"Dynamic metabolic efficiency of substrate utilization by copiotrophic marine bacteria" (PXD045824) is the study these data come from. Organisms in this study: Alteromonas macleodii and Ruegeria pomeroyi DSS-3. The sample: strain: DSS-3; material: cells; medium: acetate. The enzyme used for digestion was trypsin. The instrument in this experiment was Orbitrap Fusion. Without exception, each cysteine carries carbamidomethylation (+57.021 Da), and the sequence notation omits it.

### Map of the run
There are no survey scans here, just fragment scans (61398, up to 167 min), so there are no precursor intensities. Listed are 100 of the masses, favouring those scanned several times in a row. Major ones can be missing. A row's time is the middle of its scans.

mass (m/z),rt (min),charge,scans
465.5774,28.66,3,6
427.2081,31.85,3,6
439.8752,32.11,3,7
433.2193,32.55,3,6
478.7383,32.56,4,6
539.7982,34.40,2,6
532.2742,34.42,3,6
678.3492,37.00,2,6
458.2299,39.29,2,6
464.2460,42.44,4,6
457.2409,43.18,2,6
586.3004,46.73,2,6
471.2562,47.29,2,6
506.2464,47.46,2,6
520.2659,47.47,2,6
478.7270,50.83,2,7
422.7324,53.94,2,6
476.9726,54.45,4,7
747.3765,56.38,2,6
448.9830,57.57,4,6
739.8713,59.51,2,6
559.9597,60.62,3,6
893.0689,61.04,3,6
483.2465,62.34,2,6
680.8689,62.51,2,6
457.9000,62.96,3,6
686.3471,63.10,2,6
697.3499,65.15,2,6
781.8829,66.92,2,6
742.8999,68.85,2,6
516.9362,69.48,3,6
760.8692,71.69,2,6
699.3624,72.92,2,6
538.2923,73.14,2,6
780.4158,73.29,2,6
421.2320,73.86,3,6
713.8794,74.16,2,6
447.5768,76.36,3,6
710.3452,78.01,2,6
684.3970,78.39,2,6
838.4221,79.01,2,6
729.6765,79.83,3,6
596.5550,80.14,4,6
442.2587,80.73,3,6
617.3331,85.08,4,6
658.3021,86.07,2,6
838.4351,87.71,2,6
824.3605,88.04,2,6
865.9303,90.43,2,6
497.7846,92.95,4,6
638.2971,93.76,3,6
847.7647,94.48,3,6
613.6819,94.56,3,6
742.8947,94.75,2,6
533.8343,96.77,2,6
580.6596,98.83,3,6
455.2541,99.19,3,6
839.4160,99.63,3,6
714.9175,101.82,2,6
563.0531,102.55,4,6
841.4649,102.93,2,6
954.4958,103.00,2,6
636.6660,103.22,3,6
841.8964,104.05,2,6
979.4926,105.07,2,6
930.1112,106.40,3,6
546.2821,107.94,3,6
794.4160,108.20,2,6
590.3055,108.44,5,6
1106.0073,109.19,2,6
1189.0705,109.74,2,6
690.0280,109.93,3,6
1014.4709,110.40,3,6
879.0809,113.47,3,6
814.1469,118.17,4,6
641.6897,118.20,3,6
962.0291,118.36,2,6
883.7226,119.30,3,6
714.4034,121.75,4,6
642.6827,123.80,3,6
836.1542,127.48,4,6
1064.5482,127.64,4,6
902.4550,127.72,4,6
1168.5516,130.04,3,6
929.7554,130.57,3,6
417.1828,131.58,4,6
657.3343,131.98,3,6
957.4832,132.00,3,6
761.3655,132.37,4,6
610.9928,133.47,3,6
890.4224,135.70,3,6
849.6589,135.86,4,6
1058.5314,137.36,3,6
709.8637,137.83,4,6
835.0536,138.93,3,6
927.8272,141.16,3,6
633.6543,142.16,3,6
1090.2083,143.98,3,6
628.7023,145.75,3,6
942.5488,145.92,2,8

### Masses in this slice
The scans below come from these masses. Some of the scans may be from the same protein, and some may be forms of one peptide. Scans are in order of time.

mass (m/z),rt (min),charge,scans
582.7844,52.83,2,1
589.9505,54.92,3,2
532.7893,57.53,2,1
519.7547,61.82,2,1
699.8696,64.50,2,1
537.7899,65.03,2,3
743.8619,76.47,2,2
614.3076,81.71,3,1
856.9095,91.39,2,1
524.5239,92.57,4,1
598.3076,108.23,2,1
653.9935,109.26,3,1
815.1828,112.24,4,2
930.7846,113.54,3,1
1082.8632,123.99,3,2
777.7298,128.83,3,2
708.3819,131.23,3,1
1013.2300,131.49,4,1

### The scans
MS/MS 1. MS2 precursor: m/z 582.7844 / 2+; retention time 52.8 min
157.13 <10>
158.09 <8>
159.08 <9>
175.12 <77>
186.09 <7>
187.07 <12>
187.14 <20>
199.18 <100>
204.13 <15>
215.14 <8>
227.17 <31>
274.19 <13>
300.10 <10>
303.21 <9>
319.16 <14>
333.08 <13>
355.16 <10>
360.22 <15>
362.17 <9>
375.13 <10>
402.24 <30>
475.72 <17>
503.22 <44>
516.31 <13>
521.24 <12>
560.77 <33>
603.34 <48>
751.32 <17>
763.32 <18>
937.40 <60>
Potential peptides: not identified

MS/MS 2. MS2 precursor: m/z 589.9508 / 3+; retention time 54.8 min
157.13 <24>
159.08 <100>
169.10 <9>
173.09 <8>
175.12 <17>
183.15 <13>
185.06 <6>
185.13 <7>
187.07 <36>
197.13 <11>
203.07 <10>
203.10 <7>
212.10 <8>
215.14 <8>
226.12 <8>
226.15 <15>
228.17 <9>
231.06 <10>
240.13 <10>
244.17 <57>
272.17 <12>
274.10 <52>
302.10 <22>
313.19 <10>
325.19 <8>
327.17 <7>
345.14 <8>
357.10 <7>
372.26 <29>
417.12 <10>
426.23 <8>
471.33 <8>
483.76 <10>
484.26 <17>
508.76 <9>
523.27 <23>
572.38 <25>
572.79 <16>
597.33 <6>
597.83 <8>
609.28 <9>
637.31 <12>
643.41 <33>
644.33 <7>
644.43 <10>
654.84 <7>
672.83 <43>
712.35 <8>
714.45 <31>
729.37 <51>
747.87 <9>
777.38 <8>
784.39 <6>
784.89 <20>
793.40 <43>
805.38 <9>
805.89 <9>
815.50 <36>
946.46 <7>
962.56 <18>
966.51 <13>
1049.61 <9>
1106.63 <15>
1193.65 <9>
Potential peptides:
#1 SADADDSGSFTAATVKPK: 0.99
Matched peaks:
159.08 → b(2)+
173.09 → TA internal
185.06 → DS-H2O internal
187.07 → AD internal
203.07 → DS internal
226.15 → y(2)-H2O+
228.17 → VK internal
231.06 → DD internal
244.17 → y(2)+
274.10 → b(3)+
302.10 → DAD internal
345.14 → b(4)+
372.26 → y(3)+
417.12 → DADD internal
471.33 → y(4)+
572.38 → y(5)+
597.33 → y(12)++
597.83 → y(12)++ iso1
643.41 → y(6)+
654.84 → y(13)++
712.35 → y(14)++
714.45 → y(7)+
747.87 → y(15)++
805.38 → y(16)++
805.89 → y(16)++ iso1
815.50 → y(8)+
962.56 → y(9)+
1106.63 → y(11)+
1193.65 → y(12)+

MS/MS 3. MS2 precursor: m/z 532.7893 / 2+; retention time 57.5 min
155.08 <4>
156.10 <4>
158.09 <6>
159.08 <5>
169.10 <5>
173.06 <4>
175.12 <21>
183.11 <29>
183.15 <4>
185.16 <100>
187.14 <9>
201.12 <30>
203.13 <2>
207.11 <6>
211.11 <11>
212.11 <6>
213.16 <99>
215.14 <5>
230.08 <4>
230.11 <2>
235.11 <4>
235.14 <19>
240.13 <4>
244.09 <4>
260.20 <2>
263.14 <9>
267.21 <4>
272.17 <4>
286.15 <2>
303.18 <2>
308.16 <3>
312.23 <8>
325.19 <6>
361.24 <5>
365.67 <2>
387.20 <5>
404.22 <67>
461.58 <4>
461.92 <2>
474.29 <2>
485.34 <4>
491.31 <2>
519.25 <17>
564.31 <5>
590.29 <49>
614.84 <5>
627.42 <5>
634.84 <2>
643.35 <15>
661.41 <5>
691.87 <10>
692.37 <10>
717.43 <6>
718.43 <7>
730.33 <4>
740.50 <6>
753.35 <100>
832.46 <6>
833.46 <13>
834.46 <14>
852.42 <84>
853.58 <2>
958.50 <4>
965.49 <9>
Potential peptides:
#1 VLVYADTGAR: 0.99
Matched peaks:
158.09 → y(1)-NH3+
159.08 → TG internal
175.12 → y(1)+
185.16 → a(2)+
207.11 → YA-CO internal
213.16 → b(2)+
230.11 → TGA internal
235.11 → YA internal
235.14 → VY-CO internal
263.14 → VY internal
286.15 → y(3)-NH3+
303.18 → y(3)+
312.23 → b(3)+
387.20 → y(4)-NH3+
404.22 → y(4)+
519.25 → y(5)+
590.29 → y(6)+
643.35 → b(6)-H2O+
753.35 → y(7)+
852.42 → y(8)+

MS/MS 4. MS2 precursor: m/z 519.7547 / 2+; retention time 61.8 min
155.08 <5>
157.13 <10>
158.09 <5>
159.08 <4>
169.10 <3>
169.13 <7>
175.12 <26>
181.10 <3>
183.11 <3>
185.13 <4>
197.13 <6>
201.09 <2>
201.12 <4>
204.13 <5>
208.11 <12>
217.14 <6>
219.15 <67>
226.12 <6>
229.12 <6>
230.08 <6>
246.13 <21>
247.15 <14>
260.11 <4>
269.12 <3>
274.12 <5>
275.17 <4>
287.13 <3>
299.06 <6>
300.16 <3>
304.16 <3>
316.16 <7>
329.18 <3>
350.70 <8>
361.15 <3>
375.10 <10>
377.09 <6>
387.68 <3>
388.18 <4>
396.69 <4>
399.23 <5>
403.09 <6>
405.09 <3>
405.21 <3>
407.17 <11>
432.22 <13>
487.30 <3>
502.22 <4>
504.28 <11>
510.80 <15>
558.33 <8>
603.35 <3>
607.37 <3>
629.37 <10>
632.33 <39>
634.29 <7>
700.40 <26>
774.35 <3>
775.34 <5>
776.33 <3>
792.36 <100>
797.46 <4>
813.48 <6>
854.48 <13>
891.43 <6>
Potential peptides:
#1 FVCLSGAER: 0.99
Matched peaks:
158.09 → y(1)-NH3+
175.12 → y(1)+
183.11 → LS-H2O internal
201.09 → AE internal
201.12 → LS internal
219.15 → a(2)+
246.13 → CL-CO internal
247.15 → b(2)+
260.11 → VC internal
274.12 → CL internal
287.13 → y(2)-NH3+
304.16 → y(2)+
329.18 → LSGA internal
361.15 → CLS internal
387.68 → y(7)-H2O++
396.69 → y(7)++
407.17 → b(3)+
432.22 → y(4)+
502.22 → y(5)-NH3+
632.33 → y(6)+
774.35 → y(7)-H2O+
775.34 → y(7)-NH3+
792.36 → y(7)+
891.43 → y(8)+

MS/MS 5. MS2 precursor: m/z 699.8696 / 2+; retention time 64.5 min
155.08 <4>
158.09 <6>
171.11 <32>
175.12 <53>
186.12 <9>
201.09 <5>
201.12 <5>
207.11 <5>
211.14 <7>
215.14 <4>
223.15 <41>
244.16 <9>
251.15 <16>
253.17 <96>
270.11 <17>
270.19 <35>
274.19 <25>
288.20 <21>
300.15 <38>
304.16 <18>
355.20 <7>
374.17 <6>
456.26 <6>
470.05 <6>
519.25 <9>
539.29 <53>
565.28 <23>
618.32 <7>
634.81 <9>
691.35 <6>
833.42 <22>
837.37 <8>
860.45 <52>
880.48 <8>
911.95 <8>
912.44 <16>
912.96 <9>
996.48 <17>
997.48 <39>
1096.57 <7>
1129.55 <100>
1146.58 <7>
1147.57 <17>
Potential peptides:
#1 LRPGDLVEQSER: 0.90
Matched peaks:
155.08 → PG internal
158.09 → y(1)-NH3+
175.12 → y(1)+
253.17 → b(2)-NH3+
270.11 → PGD internal
270.19 → b(2)+
304.16 → y(2)+
374.17 → y(3)-NH3+
519.25 → y(4)+
539.29 → b(5)+
565.28 → y(10)++
634.81 → y(11)-NH3++
691.35 → precursor-NH3++
860.45 → y(7)+
880.48 → b(8)+
1129.55 → y(10)+

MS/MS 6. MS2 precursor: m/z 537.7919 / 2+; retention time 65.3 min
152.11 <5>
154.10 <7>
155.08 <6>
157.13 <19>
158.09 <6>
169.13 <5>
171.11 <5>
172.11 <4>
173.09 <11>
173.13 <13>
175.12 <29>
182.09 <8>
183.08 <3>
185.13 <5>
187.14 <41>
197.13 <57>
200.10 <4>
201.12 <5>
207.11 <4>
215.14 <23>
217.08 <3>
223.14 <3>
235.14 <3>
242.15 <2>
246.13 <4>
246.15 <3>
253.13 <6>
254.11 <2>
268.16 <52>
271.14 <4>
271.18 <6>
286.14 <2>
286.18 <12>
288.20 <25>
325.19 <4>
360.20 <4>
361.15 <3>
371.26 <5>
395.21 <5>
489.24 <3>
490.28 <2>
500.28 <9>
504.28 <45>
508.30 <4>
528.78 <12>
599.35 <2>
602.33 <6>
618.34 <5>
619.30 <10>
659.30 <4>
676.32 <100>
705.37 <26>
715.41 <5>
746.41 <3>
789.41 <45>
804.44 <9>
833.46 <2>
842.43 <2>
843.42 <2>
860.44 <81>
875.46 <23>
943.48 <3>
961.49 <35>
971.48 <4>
Potential peptides:
#1 ITAIGDSELR: 0.99
Matched peaks:
155.08 → TA-H2O internal
157.13 → AI-CO internal
158.09 → y(1)-NH3+
171.11 → IG internal
173.09 → TA internal
175.12 → y(1)+
185.13 → AI internal
187.14 → a(2)+
197.13 → b(2)-H2O+
215.14 → b(2)+
217.08 → SE internal
242.15 → AIG internal
268.16 → b(3)-H2O+
271.18 → y(2)-NH3+
286.18 → b(3)+
288.20 → y(2)+
395.21 → y(7)++
504.28 → y(4)+
528.78 → precursor-H2O++
619.30 → y(5)+
659.30 → y(6)-NH3+
676.32 → y(6)+
789.41 → y(7)+
842.43 → y(8)-H2O+
843.42 → y(8)-NH3+
860.44 → y(8)+
943.48 → y(9)-H2O+
961.49 → y(9)+
Likely interfering peptide: QAAVSQMLAR/2 at m/z 537.79, with b(2)+ 200.10, y(2)+ 246.15, b(3)+ 271.14, y(4)+ 490.28, y(5)+ 618.34, y(6)+ 705.37, y(7)+ 804.44

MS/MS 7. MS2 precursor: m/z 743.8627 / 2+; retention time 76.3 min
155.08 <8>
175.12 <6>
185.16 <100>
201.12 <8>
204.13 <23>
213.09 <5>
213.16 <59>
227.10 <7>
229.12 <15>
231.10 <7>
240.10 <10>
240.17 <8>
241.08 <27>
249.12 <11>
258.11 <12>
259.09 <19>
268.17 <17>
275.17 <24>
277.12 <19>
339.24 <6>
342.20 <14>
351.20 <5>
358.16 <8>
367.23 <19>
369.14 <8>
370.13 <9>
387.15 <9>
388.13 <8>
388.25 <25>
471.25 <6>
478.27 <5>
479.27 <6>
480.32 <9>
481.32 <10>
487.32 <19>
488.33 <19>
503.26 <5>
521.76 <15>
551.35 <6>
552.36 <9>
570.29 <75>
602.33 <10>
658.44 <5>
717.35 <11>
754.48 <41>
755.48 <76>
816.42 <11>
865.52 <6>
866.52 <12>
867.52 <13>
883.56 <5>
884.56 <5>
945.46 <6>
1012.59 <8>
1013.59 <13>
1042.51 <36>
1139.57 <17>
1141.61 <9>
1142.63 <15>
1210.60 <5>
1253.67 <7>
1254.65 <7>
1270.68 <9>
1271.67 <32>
Potential peptides:
#1 FEAPPEVDVAQER: 0.99
Matched peaks:
175.12 → y(1)+
249.12 → a(2)+
277.12 → b(2)+
503.26 → y(4)+
521.76 → y(9)++
570.29 → y(10)++
602.33 → y(5)+
717.35 → y(6)+
816.42 → y(7)+
945.46 → y(8)+
1042.51 → y(9)+
1139.57 → y(10)+
1210.60 → y(11)+

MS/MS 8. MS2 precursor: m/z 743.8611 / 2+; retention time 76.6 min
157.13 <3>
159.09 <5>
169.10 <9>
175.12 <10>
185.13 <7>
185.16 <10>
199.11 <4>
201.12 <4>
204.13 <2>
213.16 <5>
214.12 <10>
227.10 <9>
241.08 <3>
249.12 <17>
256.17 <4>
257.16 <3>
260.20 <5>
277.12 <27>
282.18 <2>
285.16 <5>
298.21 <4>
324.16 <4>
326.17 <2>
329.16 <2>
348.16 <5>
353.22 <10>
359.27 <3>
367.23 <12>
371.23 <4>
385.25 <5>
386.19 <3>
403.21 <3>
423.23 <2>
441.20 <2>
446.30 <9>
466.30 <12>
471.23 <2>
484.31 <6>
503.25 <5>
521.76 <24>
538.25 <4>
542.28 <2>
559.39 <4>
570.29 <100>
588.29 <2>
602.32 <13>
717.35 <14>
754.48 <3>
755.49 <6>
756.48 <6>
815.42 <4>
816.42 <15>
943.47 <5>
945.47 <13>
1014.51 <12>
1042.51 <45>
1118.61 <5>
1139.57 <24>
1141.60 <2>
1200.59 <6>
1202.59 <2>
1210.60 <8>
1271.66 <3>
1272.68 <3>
The same precursor as scan 7 and at about the same time. Shared peaks include that scan's y(6)+, y(7)+, y(8)+, y(9)+, y(9)++, y(10)+, y(10)++ and y(11)+.
Potential peptides:
#1 FEAPPEVDVAQER: 0.99
Matched peaks:
169.10 → AP internal
175.12 → y(1)+
199.11 → PE-CO internal
227.10 → PE internal
249.12 → a(2)+
277.12 → b(2)+
324.16 → PPE internal
326.17 → PEV internal
348.16 → b(3)+
423.23 → PPEV internal
441.20 → PEVD internal
503.25 → y(4)+
521.76 → y(9)++
538.25 → PPEVD internal
570.29 → y(10)++
602.32 → y(5)+
717.35 → y(6)+
816.42 → y(7)+
945.47 → y(8)+
1042.51 → y(9)+
1139.57 → y(10)+
1210.60 → y(11)+

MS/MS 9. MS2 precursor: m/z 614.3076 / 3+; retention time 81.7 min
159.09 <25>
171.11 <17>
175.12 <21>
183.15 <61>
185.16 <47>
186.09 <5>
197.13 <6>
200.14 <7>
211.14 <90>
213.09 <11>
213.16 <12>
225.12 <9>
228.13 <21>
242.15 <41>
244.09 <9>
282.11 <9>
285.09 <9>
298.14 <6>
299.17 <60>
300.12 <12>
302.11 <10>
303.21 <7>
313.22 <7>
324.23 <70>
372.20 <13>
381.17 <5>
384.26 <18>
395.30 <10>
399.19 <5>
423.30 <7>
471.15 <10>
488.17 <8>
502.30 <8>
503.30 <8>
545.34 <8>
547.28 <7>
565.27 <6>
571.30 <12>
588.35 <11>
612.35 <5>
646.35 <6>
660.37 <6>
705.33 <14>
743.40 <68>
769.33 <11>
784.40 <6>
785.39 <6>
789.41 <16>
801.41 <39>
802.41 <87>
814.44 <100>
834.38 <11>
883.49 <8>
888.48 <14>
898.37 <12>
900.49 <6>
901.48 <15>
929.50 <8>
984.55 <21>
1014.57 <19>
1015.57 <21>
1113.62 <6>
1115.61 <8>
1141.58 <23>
Potential peptides:
#1 LVWDADPDSVPVEDRK: 0.90
Matched peaks:
159.09 → imm. W
185.16 → a(2)+
213.16 → b(2)+
303.21 → y(2)+
372.20 → y(6)++
547.28 → y(4)+
571.30 → y(10)++
646.35 → y(5)+
743.40 → y(6)+
929.50 → y(8)+
1141.58 → y(10)+
Likely interfering peptide: IGGLVEDGTLVR/2 at m/z 614.85, with b(2)+ 171.11, y(1)+ 175.12, b(3)+ 228.13, y(5)+ 545.34, y(6)+ 660.37, y(7)+ 789.41, y(8)+ 888.48, y(11)+ 1115.61

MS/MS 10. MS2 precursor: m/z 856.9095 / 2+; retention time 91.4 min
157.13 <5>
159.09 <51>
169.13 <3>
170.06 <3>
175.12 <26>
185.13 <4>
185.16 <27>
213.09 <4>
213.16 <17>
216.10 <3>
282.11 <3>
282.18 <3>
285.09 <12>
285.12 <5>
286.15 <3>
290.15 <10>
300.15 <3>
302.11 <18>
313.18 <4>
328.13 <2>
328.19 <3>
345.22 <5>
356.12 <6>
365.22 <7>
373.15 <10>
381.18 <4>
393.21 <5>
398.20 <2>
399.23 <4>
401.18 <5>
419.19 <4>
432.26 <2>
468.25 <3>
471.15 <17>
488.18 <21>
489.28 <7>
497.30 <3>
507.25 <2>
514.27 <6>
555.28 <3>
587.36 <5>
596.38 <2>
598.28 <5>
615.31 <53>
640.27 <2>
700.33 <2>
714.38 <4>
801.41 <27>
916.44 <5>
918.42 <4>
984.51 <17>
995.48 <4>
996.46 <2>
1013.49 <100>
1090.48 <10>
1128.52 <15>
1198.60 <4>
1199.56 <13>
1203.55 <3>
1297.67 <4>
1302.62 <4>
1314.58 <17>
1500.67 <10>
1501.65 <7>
Against scan 9, this peptide measures about 128.10 Da lighter. Recurring here: scan 9's b(2)+. Shifted by that mass: that scan's y(2)+ to 175.12 (y(1)+ here), y(4)+ to 419.19 (y(3)+ here), y(6)+ to 615.31 (y(5)+ here), y(8)+ to 801.41 (y(7)+ here), y(10)+ to 1013.49 (y(9)+ here).
Potential peptides:
#1 LVWDADPDSVPVEDR: 0.99
Matched peaks:
159.09 → imm. W
175.12 → y(1)+
185.16 → a(2)+
213.09 → DP internal
213.16 → b(2)+
286.15 → VW internal
290.15 → y(2)+
302.11 → WD internal
373.15 → WDA internal
401.18 → y(3)-H2O+
419.19 → y(3)+
488.18 → WDAD internal
507.25 → y(9)++
514.27 → b(4)+
598.28 → y(5)-NH3+
615.31 → y(5)+
700.33 → b(6)+
714.38 → y(6)+
801.41 → y(7)+
916.44 → y(8)+
995.48 → y(9)-H2O+
996.46 → y(9)-NH3+
1013.49 → y(9)+
1128.52 → y(10)+
1199.56 → y(11)+
1314.58 → y(12)+
1500.67 → y(13)+

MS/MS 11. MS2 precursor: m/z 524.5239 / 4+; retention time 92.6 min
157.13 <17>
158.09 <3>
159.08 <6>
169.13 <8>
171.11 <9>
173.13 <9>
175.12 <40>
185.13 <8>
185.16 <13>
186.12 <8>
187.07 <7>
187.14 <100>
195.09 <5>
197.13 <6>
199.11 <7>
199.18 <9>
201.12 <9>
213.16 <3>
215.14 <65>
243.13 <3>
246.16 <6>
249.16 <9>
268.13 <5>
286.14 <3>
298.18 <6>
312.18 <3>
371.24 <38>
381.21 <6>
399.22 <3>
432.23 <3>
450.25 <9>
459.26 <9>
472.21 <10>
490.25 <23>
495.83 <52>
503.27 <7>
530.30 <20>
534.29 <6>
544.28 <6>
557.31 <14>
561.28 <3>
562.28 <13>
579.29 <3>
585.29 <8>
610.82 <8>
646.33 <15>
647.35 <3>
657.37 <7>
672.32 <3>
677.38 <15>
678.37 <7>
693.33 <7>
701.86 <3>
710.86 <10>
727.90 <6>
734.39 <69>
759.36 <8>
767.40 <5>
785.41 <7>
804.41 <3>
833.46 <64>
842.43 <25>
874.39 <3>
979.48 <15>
Potential peptides:
#1 TPSLYLEAGAIHGTVLCHR: 0.99
Matched peaks:
158.09 → y(1)-NH3+
171.11 → a(2)+
175.12 → y(1)+
199.11 → b(2)+
268.13 → b(3)-H2O+
286.14 → b(3)+
298.18 → PSL internal
312.18 → y(2)+
381.21 → b(4)-H2O+
399.22 → b(4)+
472.21 → y(3)+
490.25 → y(8)++
534.29 → a(5)+
544.28 → b(5)-H2O+
562.28 → b(5)+
585.29 → y(4)+
610.82 → y(11)++
646.33 → y(12)++
657.37 → b(6)-H2O+
701.86 → y(13)-H2O++
710.86 → y(13)++
767.40 → y(14)++
785.41 → y(6)+
804.41 → b(7)+
842.43 → y(7)+
979.48 → y(8)+

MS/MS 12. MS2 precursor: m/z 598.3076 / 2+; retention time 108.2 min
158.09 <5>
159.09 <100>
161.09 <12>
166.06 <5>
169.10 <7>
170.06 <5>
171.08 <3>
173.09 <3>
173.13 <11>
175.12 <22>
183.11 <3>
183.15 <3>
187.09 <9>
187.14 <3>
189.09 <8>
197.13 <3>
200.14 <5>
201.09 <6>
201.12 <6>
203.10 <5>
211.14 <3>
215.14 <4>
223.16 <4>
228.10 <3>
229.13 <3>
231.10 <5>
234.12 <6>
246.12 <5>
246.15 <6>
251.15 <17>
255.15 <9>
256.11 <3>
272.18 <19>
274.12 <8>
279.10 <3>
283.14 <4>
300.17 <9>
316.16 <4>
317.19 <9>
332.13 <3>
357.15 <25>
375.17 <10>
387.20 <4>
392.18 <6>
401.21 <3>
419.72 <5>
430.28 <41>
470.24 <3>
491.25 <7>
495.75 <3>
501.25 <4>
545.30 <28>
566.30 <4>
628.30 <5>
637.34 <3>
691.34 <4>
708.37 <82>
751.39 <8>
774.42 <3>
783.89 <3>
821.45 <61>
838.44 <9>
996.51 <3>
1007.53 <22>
Potential peptides:
#1 TSWLYDLAAR: 0.99
Matched peaks:
158.09 → y(1)-NH3+
159.09 → imm. W
161.09 → a(2)+
171.08 → b(2)-H2O+
175.12 → y(1)+
189.09 → b(2)+
229.13 → y(2)-NH3+
246.12 → SW-CO internal
246.15 → y(2)+
256.11 → SW-H2O internal
274.12 → SW internal
279.10 → YD internal
300.17 → y(3)-NH3+
317.19 → y(3)+
357.15 → b(3)-H2O+
375.17 → b(3)+
387.20 → SWL internal
392.18 → LYD internal
430.28 → y(4)+
470.24 → b(4)-H2O+
495.75 → y(8)-NH3++
545.30 → y(5)+
691.34 → y(6)-NH3+
708.37 → y(6)+
821.45 → y(7)+
1007.53 → y(8)+

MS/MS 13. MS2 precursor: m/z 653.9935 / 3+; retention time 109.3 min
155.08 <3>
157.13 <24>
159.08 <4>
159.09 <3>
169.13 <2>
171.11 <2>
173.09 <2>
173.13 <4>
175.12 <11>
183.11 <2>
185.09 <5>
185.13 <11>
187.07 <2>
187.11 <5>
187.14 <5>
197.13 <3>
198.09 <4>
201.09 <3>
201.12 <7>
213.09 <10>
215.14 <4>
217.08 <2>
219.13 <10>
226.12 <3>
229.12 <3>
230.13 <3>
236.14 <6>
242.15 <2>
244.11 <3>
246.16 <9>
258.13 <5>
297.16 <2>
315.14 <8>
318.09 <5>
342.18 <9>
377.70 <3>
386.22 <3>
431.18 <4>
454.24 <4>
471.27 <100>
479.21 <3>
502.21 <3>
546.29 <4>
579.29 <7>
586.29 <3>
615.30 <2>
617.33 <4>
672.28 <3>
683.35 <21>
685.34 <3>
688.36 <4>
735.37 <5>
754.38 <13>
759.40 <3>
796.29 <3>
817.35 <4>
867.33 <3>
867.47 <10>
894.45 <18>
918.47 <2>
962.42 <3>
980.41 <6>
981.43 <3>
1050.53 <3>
Potential peptides:
#1 AISDDLSDYIIAPDPGAAR: 0.99
Matched peaks:
155.08 → PG internal
157.13 → a(2)+
173.13 → IS-CO internal
175.12 → y(1)+
183.11 → IS-H2O internal
185.09 → PD-CO internal
185.13 → b(2)+
201.12 → IS internal
213.09 → PD internal
226.12 → PGA internal
229.12 → DL internal
236.14 → y(5)++
246.16 → y(2)+
297.16 → PGAA internal
318.09 → SDD internal
342.18 → y(7)++
377.70 → y(8)++
431.18 → ISDD internal
454.24 → y(5)-NH3+
471.27 → y(5)+
479.21 → LSDY internal
502.21 → b(5)+
586.29 → y(6)+
615.30 → b(6)+
683.35 → y(7)+
754.38 → y(8)+
817.35 → b(8)+
867.47 → y(9)+
Likely interfering peptide: ALGDVTVLAAGASAAAAGEAAAK/3 at m/z 652.68, with b(3)+ 242.15, y(6)+ 546.29, y(7)+ 617.33, y(8)+ 688.36, y(9)+ 759.40

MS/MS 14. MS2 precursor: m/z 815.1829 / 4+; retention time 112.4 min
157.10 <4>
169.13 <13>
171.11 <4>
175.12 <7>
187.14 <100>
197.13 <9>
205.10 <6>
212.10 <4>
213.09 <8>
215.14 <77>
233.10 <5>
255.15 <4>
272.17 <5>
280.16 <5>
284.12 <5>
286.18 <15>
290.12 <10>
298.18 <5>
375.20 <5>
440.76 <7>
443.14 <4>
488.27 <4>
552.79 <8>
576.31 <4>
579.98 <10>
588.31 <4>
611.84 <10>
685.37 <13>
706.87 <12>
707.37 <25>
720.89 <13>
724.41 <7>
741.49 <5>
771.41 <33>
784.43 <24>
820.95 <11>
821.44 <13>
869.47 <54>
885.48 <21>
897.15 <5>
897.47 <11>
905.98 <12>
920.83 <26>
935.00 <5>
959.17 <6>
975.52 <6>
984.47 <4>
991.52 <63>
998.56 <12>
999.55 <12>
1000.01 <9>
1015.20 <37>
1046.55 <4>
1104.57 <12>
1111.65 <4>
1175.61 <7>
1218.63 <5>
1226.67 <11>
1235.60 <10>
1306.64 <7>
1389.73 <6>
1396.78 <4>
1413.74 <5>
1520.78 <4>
Potential peptides:
#1 TLAPDAPRPILDEMPVTAFAAAERPQQVPR: 0.99
Matched peaks:
175.12 → y(1)+
187.14 → a(2)+
197.13 → b(2)-H2O+
213.09 → PD internal
215.14 → b(2)+
255.15 → y(2)-NH3+
272.17 → y(2)+
280.16 → PVT-H2O internal
284.12 → APD internal
286.18 → b(3)+
298.18 → PVT internal
440.76 → y(7)++
576.31 → y(10)++
579.98 → y(16)+++
611.84 → y(11)++
685.37 → y(12)++
720.89 → y(13)++
724.41 → y(6)+
771.41 → y(14)++
820.95 → y(15)++
821.44 → y(15)++ iso1
869.47 → y(16)++
897.15 → y(24)+++
920.83 → y(25)+++
935.00 → y(17)++
959.17 → y(26)+++
991.52 → y(27)+++
1015.20 → y(28)+++
1104.57 → y(20)-H2O++
1218.63 → y(22)++
1389.73 → b(13)+
1520.78 → b(14)+
Likely interfering peptide: TMGIDLLTPAEQIAR/2 at m/z 814.93, with b(2)+ 233.10, b(3)+ 290.12, y(7)+ 784.43, y(8)+ 885.48, y(9)+ 998.56, y(10)+ 1111.65, y(11)+ 1226.67, y(13)+ 1396.78

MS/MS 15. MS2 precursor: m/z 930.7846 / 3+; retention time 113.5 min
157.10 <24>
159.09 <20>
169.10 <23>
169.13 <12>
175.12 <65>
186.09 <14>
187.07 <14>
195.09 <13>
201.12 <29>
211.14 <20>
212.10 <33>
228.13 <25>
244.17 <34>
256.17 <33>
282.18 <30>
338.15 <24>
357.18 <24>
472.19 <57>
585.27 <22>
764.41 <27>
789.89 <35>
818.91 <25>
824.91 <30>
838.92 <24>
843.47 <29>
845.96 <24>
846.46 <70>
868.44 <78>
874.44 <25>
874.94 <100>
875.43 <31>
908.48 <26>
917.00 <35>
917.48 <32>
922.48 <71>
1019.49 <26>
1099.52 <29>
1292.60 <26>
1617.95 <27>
Potential peptides: not identified

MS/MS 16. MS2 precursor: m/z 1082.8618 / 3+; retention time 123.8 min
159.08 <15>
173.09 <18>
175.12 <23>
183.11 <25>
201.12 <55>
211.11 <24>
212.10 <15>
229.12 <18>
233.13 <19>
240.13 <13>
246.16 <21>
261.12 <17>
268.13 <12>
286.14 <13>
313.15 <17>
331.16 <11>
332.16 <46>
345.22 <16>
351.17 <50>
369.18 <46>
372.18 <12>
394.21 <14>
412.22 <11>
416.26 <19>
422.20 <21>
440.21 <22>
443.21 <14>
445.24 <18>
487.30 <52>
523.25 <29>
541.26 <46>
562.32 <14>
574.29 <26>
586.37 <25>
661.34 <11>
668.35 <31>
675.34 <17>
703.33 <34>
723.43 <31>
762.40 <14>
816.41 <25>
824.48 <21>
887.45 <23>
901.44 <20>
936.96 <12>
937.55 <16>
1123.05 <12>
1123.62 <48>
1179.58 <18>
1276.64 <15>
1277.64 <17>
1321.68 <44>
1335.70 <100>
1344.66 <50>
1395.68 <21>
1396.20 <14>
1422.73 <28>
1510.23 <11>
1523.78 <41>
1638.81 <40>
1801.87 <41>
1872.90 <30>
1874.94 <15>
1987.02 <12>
Potential peptides:
#1 EVGTATPYALEELAYDTSPDGELTHVAAVAR: 0.99
Matched peaks:
159.08 → GT internal
173.09 → TA internal
175.12 → y(1)+
201.12 → a(2)+
211.11 → b(2)-H2O+
229.12 → b(2)+
233.13 → PY-CO internal
246.16 → y(2)+
261.12 → PY internal
268.13 → b(3)-H2O+
286.14 → b(3)+
331.16 → GTAT internal
332.16 → PYA internal
345.22 → y(3)+
369.18 → b(4)-H2O+
372.18 → LEE internal
416.26 → y(4)+
440.21 → b(5)-H2O+
443.21 → ALEE internal
445.24 → PYAL internal
487.30 → y(5)+
541.26 → b(6)-H2O+
562.32 → y(11)++
574.29 → PYALE internal
586.37 → y(6)+
668.35 → y(13)++
703.33 → PYALEE internal
723.43 → y(7)+
762.40 → y(15)++
824.48 → y(8)+
901.44 → y(17)++
936.96 → y(18)++
937.55 → y(9)+
1123.62 → y(11)+
1335.70 → y(13)+
1344.66 → y(25)++
1422.73 → y(14)+
1523.78 → y(15)+
1638.81 → y(16)+
1801.87 → y(17)+
1872.90 → y(18)+

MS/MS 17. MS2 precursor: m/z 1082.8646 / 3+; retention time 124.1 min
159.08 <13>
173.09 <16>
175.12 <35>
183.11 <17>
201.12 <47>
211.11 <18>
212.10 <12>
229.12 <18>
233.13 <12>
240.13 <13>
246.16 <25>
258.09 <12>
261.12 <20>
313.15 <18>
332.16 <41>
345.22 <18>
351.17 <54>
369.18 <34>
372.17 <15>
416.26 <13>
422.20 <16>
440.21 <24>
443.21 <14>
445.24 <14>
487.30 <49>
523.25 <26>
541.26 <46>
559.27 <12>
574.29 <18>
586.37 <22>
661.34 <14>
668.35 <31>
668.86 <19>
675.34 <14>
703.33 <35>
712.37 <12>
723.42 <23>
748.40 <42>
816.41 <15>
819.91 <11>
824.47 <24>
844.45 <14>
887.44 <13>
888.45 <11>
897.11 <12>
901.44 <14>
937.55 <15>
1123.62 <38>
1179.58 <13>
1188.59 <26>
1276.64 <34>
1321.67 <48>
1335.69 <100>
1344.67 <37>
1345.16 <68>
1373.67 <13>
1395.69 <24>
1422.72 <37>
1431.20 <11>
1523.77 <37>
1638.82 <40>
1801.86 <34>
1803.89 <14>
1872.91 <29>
The same precursor as scan 16 and at about the same time. Shared peaks include scan 16's y(13)++, y(14)+, y(15)+, y(16)+, y(17)+, y(17)++, y(18)+ and y(25)++.
Potential peptides:
#1 EVGTATPYALEELAYDTSPDGELTHVAAVAR: 0.99
Matched peaks:
159.08 → GT internal
173.09 → TA internal
175.12 → y(1)+
201.12 → a(2)+
211.11 → b(2)-H2O+
229.12 → b(2)+
233.13 → PY-CO internal
246.16 → y(2)+
261.12 → PY internal
332.16 → PYA internal
345.22 → y(3)+
369.18 → b(4)-H2O+
372.17 → LEE internal
416.26 → y(4)+
440.21 → b(5)-H2O+
443.21 → ALEE internal
445.24 → PYAL internal
487.30 → y(5)+
541.26 → b(6)-H2O+
559.27 → b(6)+
574.29 → PYALE internal
586.37 → y(6)+
668.35 → y(13)++
703.33 → PYALEE internal
723.42 → y(7)+
819.91 → y(16)++
824.47 → y(8)+
901.44 → y(17)++
937.55 → y(9)+
1123.62 → y(11)+
1335.69 → y(13)+
1344.67 → y(25)++
1422.72 → y(14)+
1523.77 → y(15)+
1638.82 → y(16)+
1801.86 → y(17)+
1872.91 → y(18)+

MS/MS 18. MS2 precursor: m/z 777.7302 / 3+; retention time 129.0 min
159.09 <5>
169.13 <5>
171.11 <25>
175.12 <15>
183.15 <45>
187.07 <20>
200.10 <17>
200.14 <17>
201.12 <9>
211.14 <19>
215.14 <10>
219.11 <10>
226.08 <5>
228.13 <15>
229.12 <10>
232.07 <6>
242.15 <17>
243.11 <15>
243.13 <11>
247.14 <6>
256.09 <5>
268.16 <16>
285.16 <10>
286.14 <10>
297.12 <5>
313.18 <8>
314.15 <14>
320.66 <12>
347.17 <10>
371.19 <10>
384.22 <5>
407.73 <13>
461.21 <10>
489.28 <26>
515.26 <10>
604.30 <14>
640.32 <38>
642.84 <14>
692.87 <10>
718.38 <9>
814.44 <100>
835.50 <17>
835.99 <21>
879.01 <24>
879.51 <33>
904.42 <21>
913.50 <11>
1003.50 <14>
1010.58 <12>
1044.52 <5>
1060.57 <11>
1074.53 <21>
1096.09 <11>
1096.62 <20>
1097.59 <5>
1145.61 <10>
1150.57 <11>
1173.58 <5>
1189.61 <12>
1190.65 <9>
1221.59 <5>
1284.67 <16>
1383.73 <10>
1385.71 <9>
Potential peptides:
#1 AVAAAMLGDATAVEFVPLDSLNR: 0.90
Matched peaks:
171.11 → b(2)+
175.12 → y(1)+
242.15 → b(3)+
286.14 → LGD internal
313.18 → b(4)+
384.22 → b(5)+
407.73 → y(7)++
489.28 → y(4)+
515.26 → b(6)+
604.30 → y(5)+
814.44 → y(7)+
913.50 → y(8)+
1060.57 → y(9)+
1189.61 → y(10)+

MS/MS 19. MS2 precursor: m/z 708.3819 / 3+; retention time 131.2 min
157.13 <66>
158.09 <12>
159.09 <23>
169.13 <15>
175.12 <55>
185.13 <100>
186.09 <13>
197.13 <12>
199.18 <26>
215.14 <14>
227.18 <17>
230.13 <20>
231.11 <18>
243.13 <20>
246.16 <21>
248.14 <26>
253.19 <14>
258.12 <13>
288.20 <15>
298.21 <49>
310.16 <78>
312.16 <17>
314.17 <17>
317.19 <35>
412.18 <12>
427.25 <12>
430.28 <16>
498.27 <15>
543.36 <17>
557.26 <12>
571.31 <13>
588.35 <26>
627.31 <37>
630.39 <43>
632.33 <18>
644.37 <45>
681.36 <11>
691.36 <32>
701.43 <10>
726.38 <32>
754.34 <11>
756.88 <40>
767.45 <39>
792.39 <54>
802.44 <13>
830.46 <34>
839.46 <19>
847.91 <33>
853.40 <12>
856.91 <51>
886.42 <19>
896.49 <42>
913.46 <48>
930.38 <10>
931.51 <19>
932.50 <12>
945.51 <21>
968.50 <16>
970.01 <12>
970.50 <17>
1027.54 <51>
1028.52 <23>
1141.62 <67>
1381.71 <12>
Potential peptides:
#1 LALPAGADLGVVDTWGAEVIR: 0.90
Matched peaks:
157.13 → a(2)+
158.09 → y(1)-NH3+
159.09 → imm. W
175.12 → y(1)+
185.13 → b(2)+
288.20 → y(2)+
298.21 → b(3)+
314.17 → VVD internal
412.18 → PAGAD internal
644.37 → y(6)+
756.88 → y(14)-NH3++
792.39 → y(15)-NH3++
830.46 → y(7)+
913.46 → y(18)++
931.51 → y(8)+
970.01 → y(19)++
970.50 → y(19)++ iso1
1028.52 → y(9)-H2O+

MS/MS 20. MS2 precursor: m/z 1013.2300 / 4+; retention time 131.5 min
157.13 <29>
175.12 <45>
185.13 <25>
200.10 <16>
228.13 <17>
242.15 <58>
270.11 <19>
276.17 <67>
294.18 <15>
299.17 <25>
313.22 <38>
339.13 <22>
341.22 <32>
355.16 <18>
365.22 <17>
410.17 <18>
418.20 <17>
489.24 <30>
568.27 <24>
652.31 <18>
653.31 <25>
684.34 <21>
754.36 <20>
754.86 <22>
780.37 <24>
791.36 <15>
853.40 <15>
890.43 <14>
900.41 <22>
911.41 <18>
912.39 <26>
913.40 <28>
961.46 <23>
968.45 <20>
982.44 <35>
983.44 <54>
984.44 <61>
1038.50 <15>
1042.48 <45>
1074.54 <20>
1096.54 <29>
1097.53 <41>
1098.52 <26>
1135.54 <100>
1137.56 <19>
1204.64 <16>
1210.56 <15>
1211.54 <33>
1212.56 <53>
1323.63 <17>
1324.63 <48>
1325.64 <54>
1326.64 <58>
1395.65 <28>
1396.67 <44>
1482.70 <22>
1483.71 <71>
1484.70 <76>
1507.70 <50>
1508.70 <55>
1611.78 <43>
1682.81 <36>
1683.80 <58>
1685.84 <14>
Potential peptides:
#1 TDLFQDAVALPPVAGFDTDAAPDGSAPSSTPGQSFDLDTR: 0.90
Matched peaks:
175.12 → y(1)+
228.13 → VAG internal
242.15 → AVA internal
270.11 → PDG internal
276.17 → y(2)+
294.18 → PPV internal
355.16 → DAAP internal
365.22 → PPVA internal
418.20 → y(7)-H2O++
568.27 → y(10)++
653.31 → y(12)-H2O++
754.36 → y(14)++
754.86 → y(14)++ iso1
791.36 → b(7)+
853.40 → y(7)+
890.43 → b(8)+
961.46 → b(9)+
1038.50 → y(9)+
1074.54 → b(10)+
1135.54 → y(10)+
1323.63 → y(12)+
1507.70 → y(14)+
1508.70 → y(14)+ iso1

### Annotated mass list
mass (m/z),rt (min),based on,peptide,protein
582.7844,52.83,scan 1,no label,-
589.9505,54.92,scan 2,SADADDSGSFTAATVKPK,Type IV pilus biogenesis protein PilP (Q5LTI7)
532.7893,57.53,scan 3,VLVYADTGAR,"Amino acid ABC transporter, periplasmic amino acid-binding protein (Q5LQX1)"
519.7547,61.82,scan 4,FVCLSGAER,fdhD
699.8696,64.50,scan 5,LRPGDLVEQSER,Type IV pilus biogenesis protein PilP (Q5LTI7)
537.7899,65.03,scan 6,ITAIGDSELR,Type IV pilus biogenesis protein PilP (Q5LTI7)
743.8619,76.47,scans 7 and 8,FEAPPEVDVAQER,Type IV pilus biogenesis protein PilP (Q5LTI7)
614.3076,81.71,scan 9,LVWDADPDSVPVEDRK,fdhD
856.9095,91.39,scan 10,LVWDADPDSVPVEDR,fdhD
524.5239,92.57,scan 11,TPSLYLEAGAIHGTVLCHR,fdhD
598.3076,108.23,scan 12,TSWLYDLAAR,fdhD
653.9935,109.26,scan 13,AISDDLSDYIIAPDPGAAR,fdhD
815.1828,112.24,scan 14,TLAPDAPRPILDEMPVTAFAAAERPQQVPR,Type IV pilus biogenesis protein PilP (Q5LTI7)
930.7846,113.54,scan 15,no label,-
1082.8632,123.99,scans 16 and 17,EVGTATPYALEELAYDTSPDGELTHVAAVAR,Type IV pilus biogenesis protein PilP (Q5LTI7)
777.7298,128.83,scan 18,AVAAAMLGDATAVEFVPLDSLNR,"Amino acid ABC transporter, periplasmic amino acid-binding protein (Q5LQX1)"
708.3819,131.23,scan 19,LALPAGADLGVVDTWGAEVIR,"Amino acid ABC transporter, periplasmic amino acid-binding protein (Q5LQX1)"
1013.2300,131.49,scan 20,TDLFQDAVALPPVAGFDTDAAPDGSAPSSTPGQSFDLDTR,Type IV pilus biogenesis protein PilP (Q5LTI7)

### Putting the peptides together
- Scans 2, 5, 6, 7, 8, 14, 16, 17 and 20: 7 peptides of Type IV pilus biogenesis protein PilP (SPO1427, Q5LTI7). These scans cover residues 88-118, 262-291, 463-502, 536-548, 556-567, 650-667 and 726-735 of its 750 residues.
- Scans 3, 18 and 19: 3 peptides of Amino acid ABC transporter, periplasmic amino acid-binding protein (SPO2362, Q5LQX1). These scans cover residues 67-89, 130-139 and 270-290 of its 333 residues.
- Scans 4, 9, 10, 11, 12 and 13: 6 peptides of Sulfur carrier protein FdhD (fdhD, Q5LX92). These scans cover residues 2-20, 144-153, 157-175 and 262-286 of its 293 residues.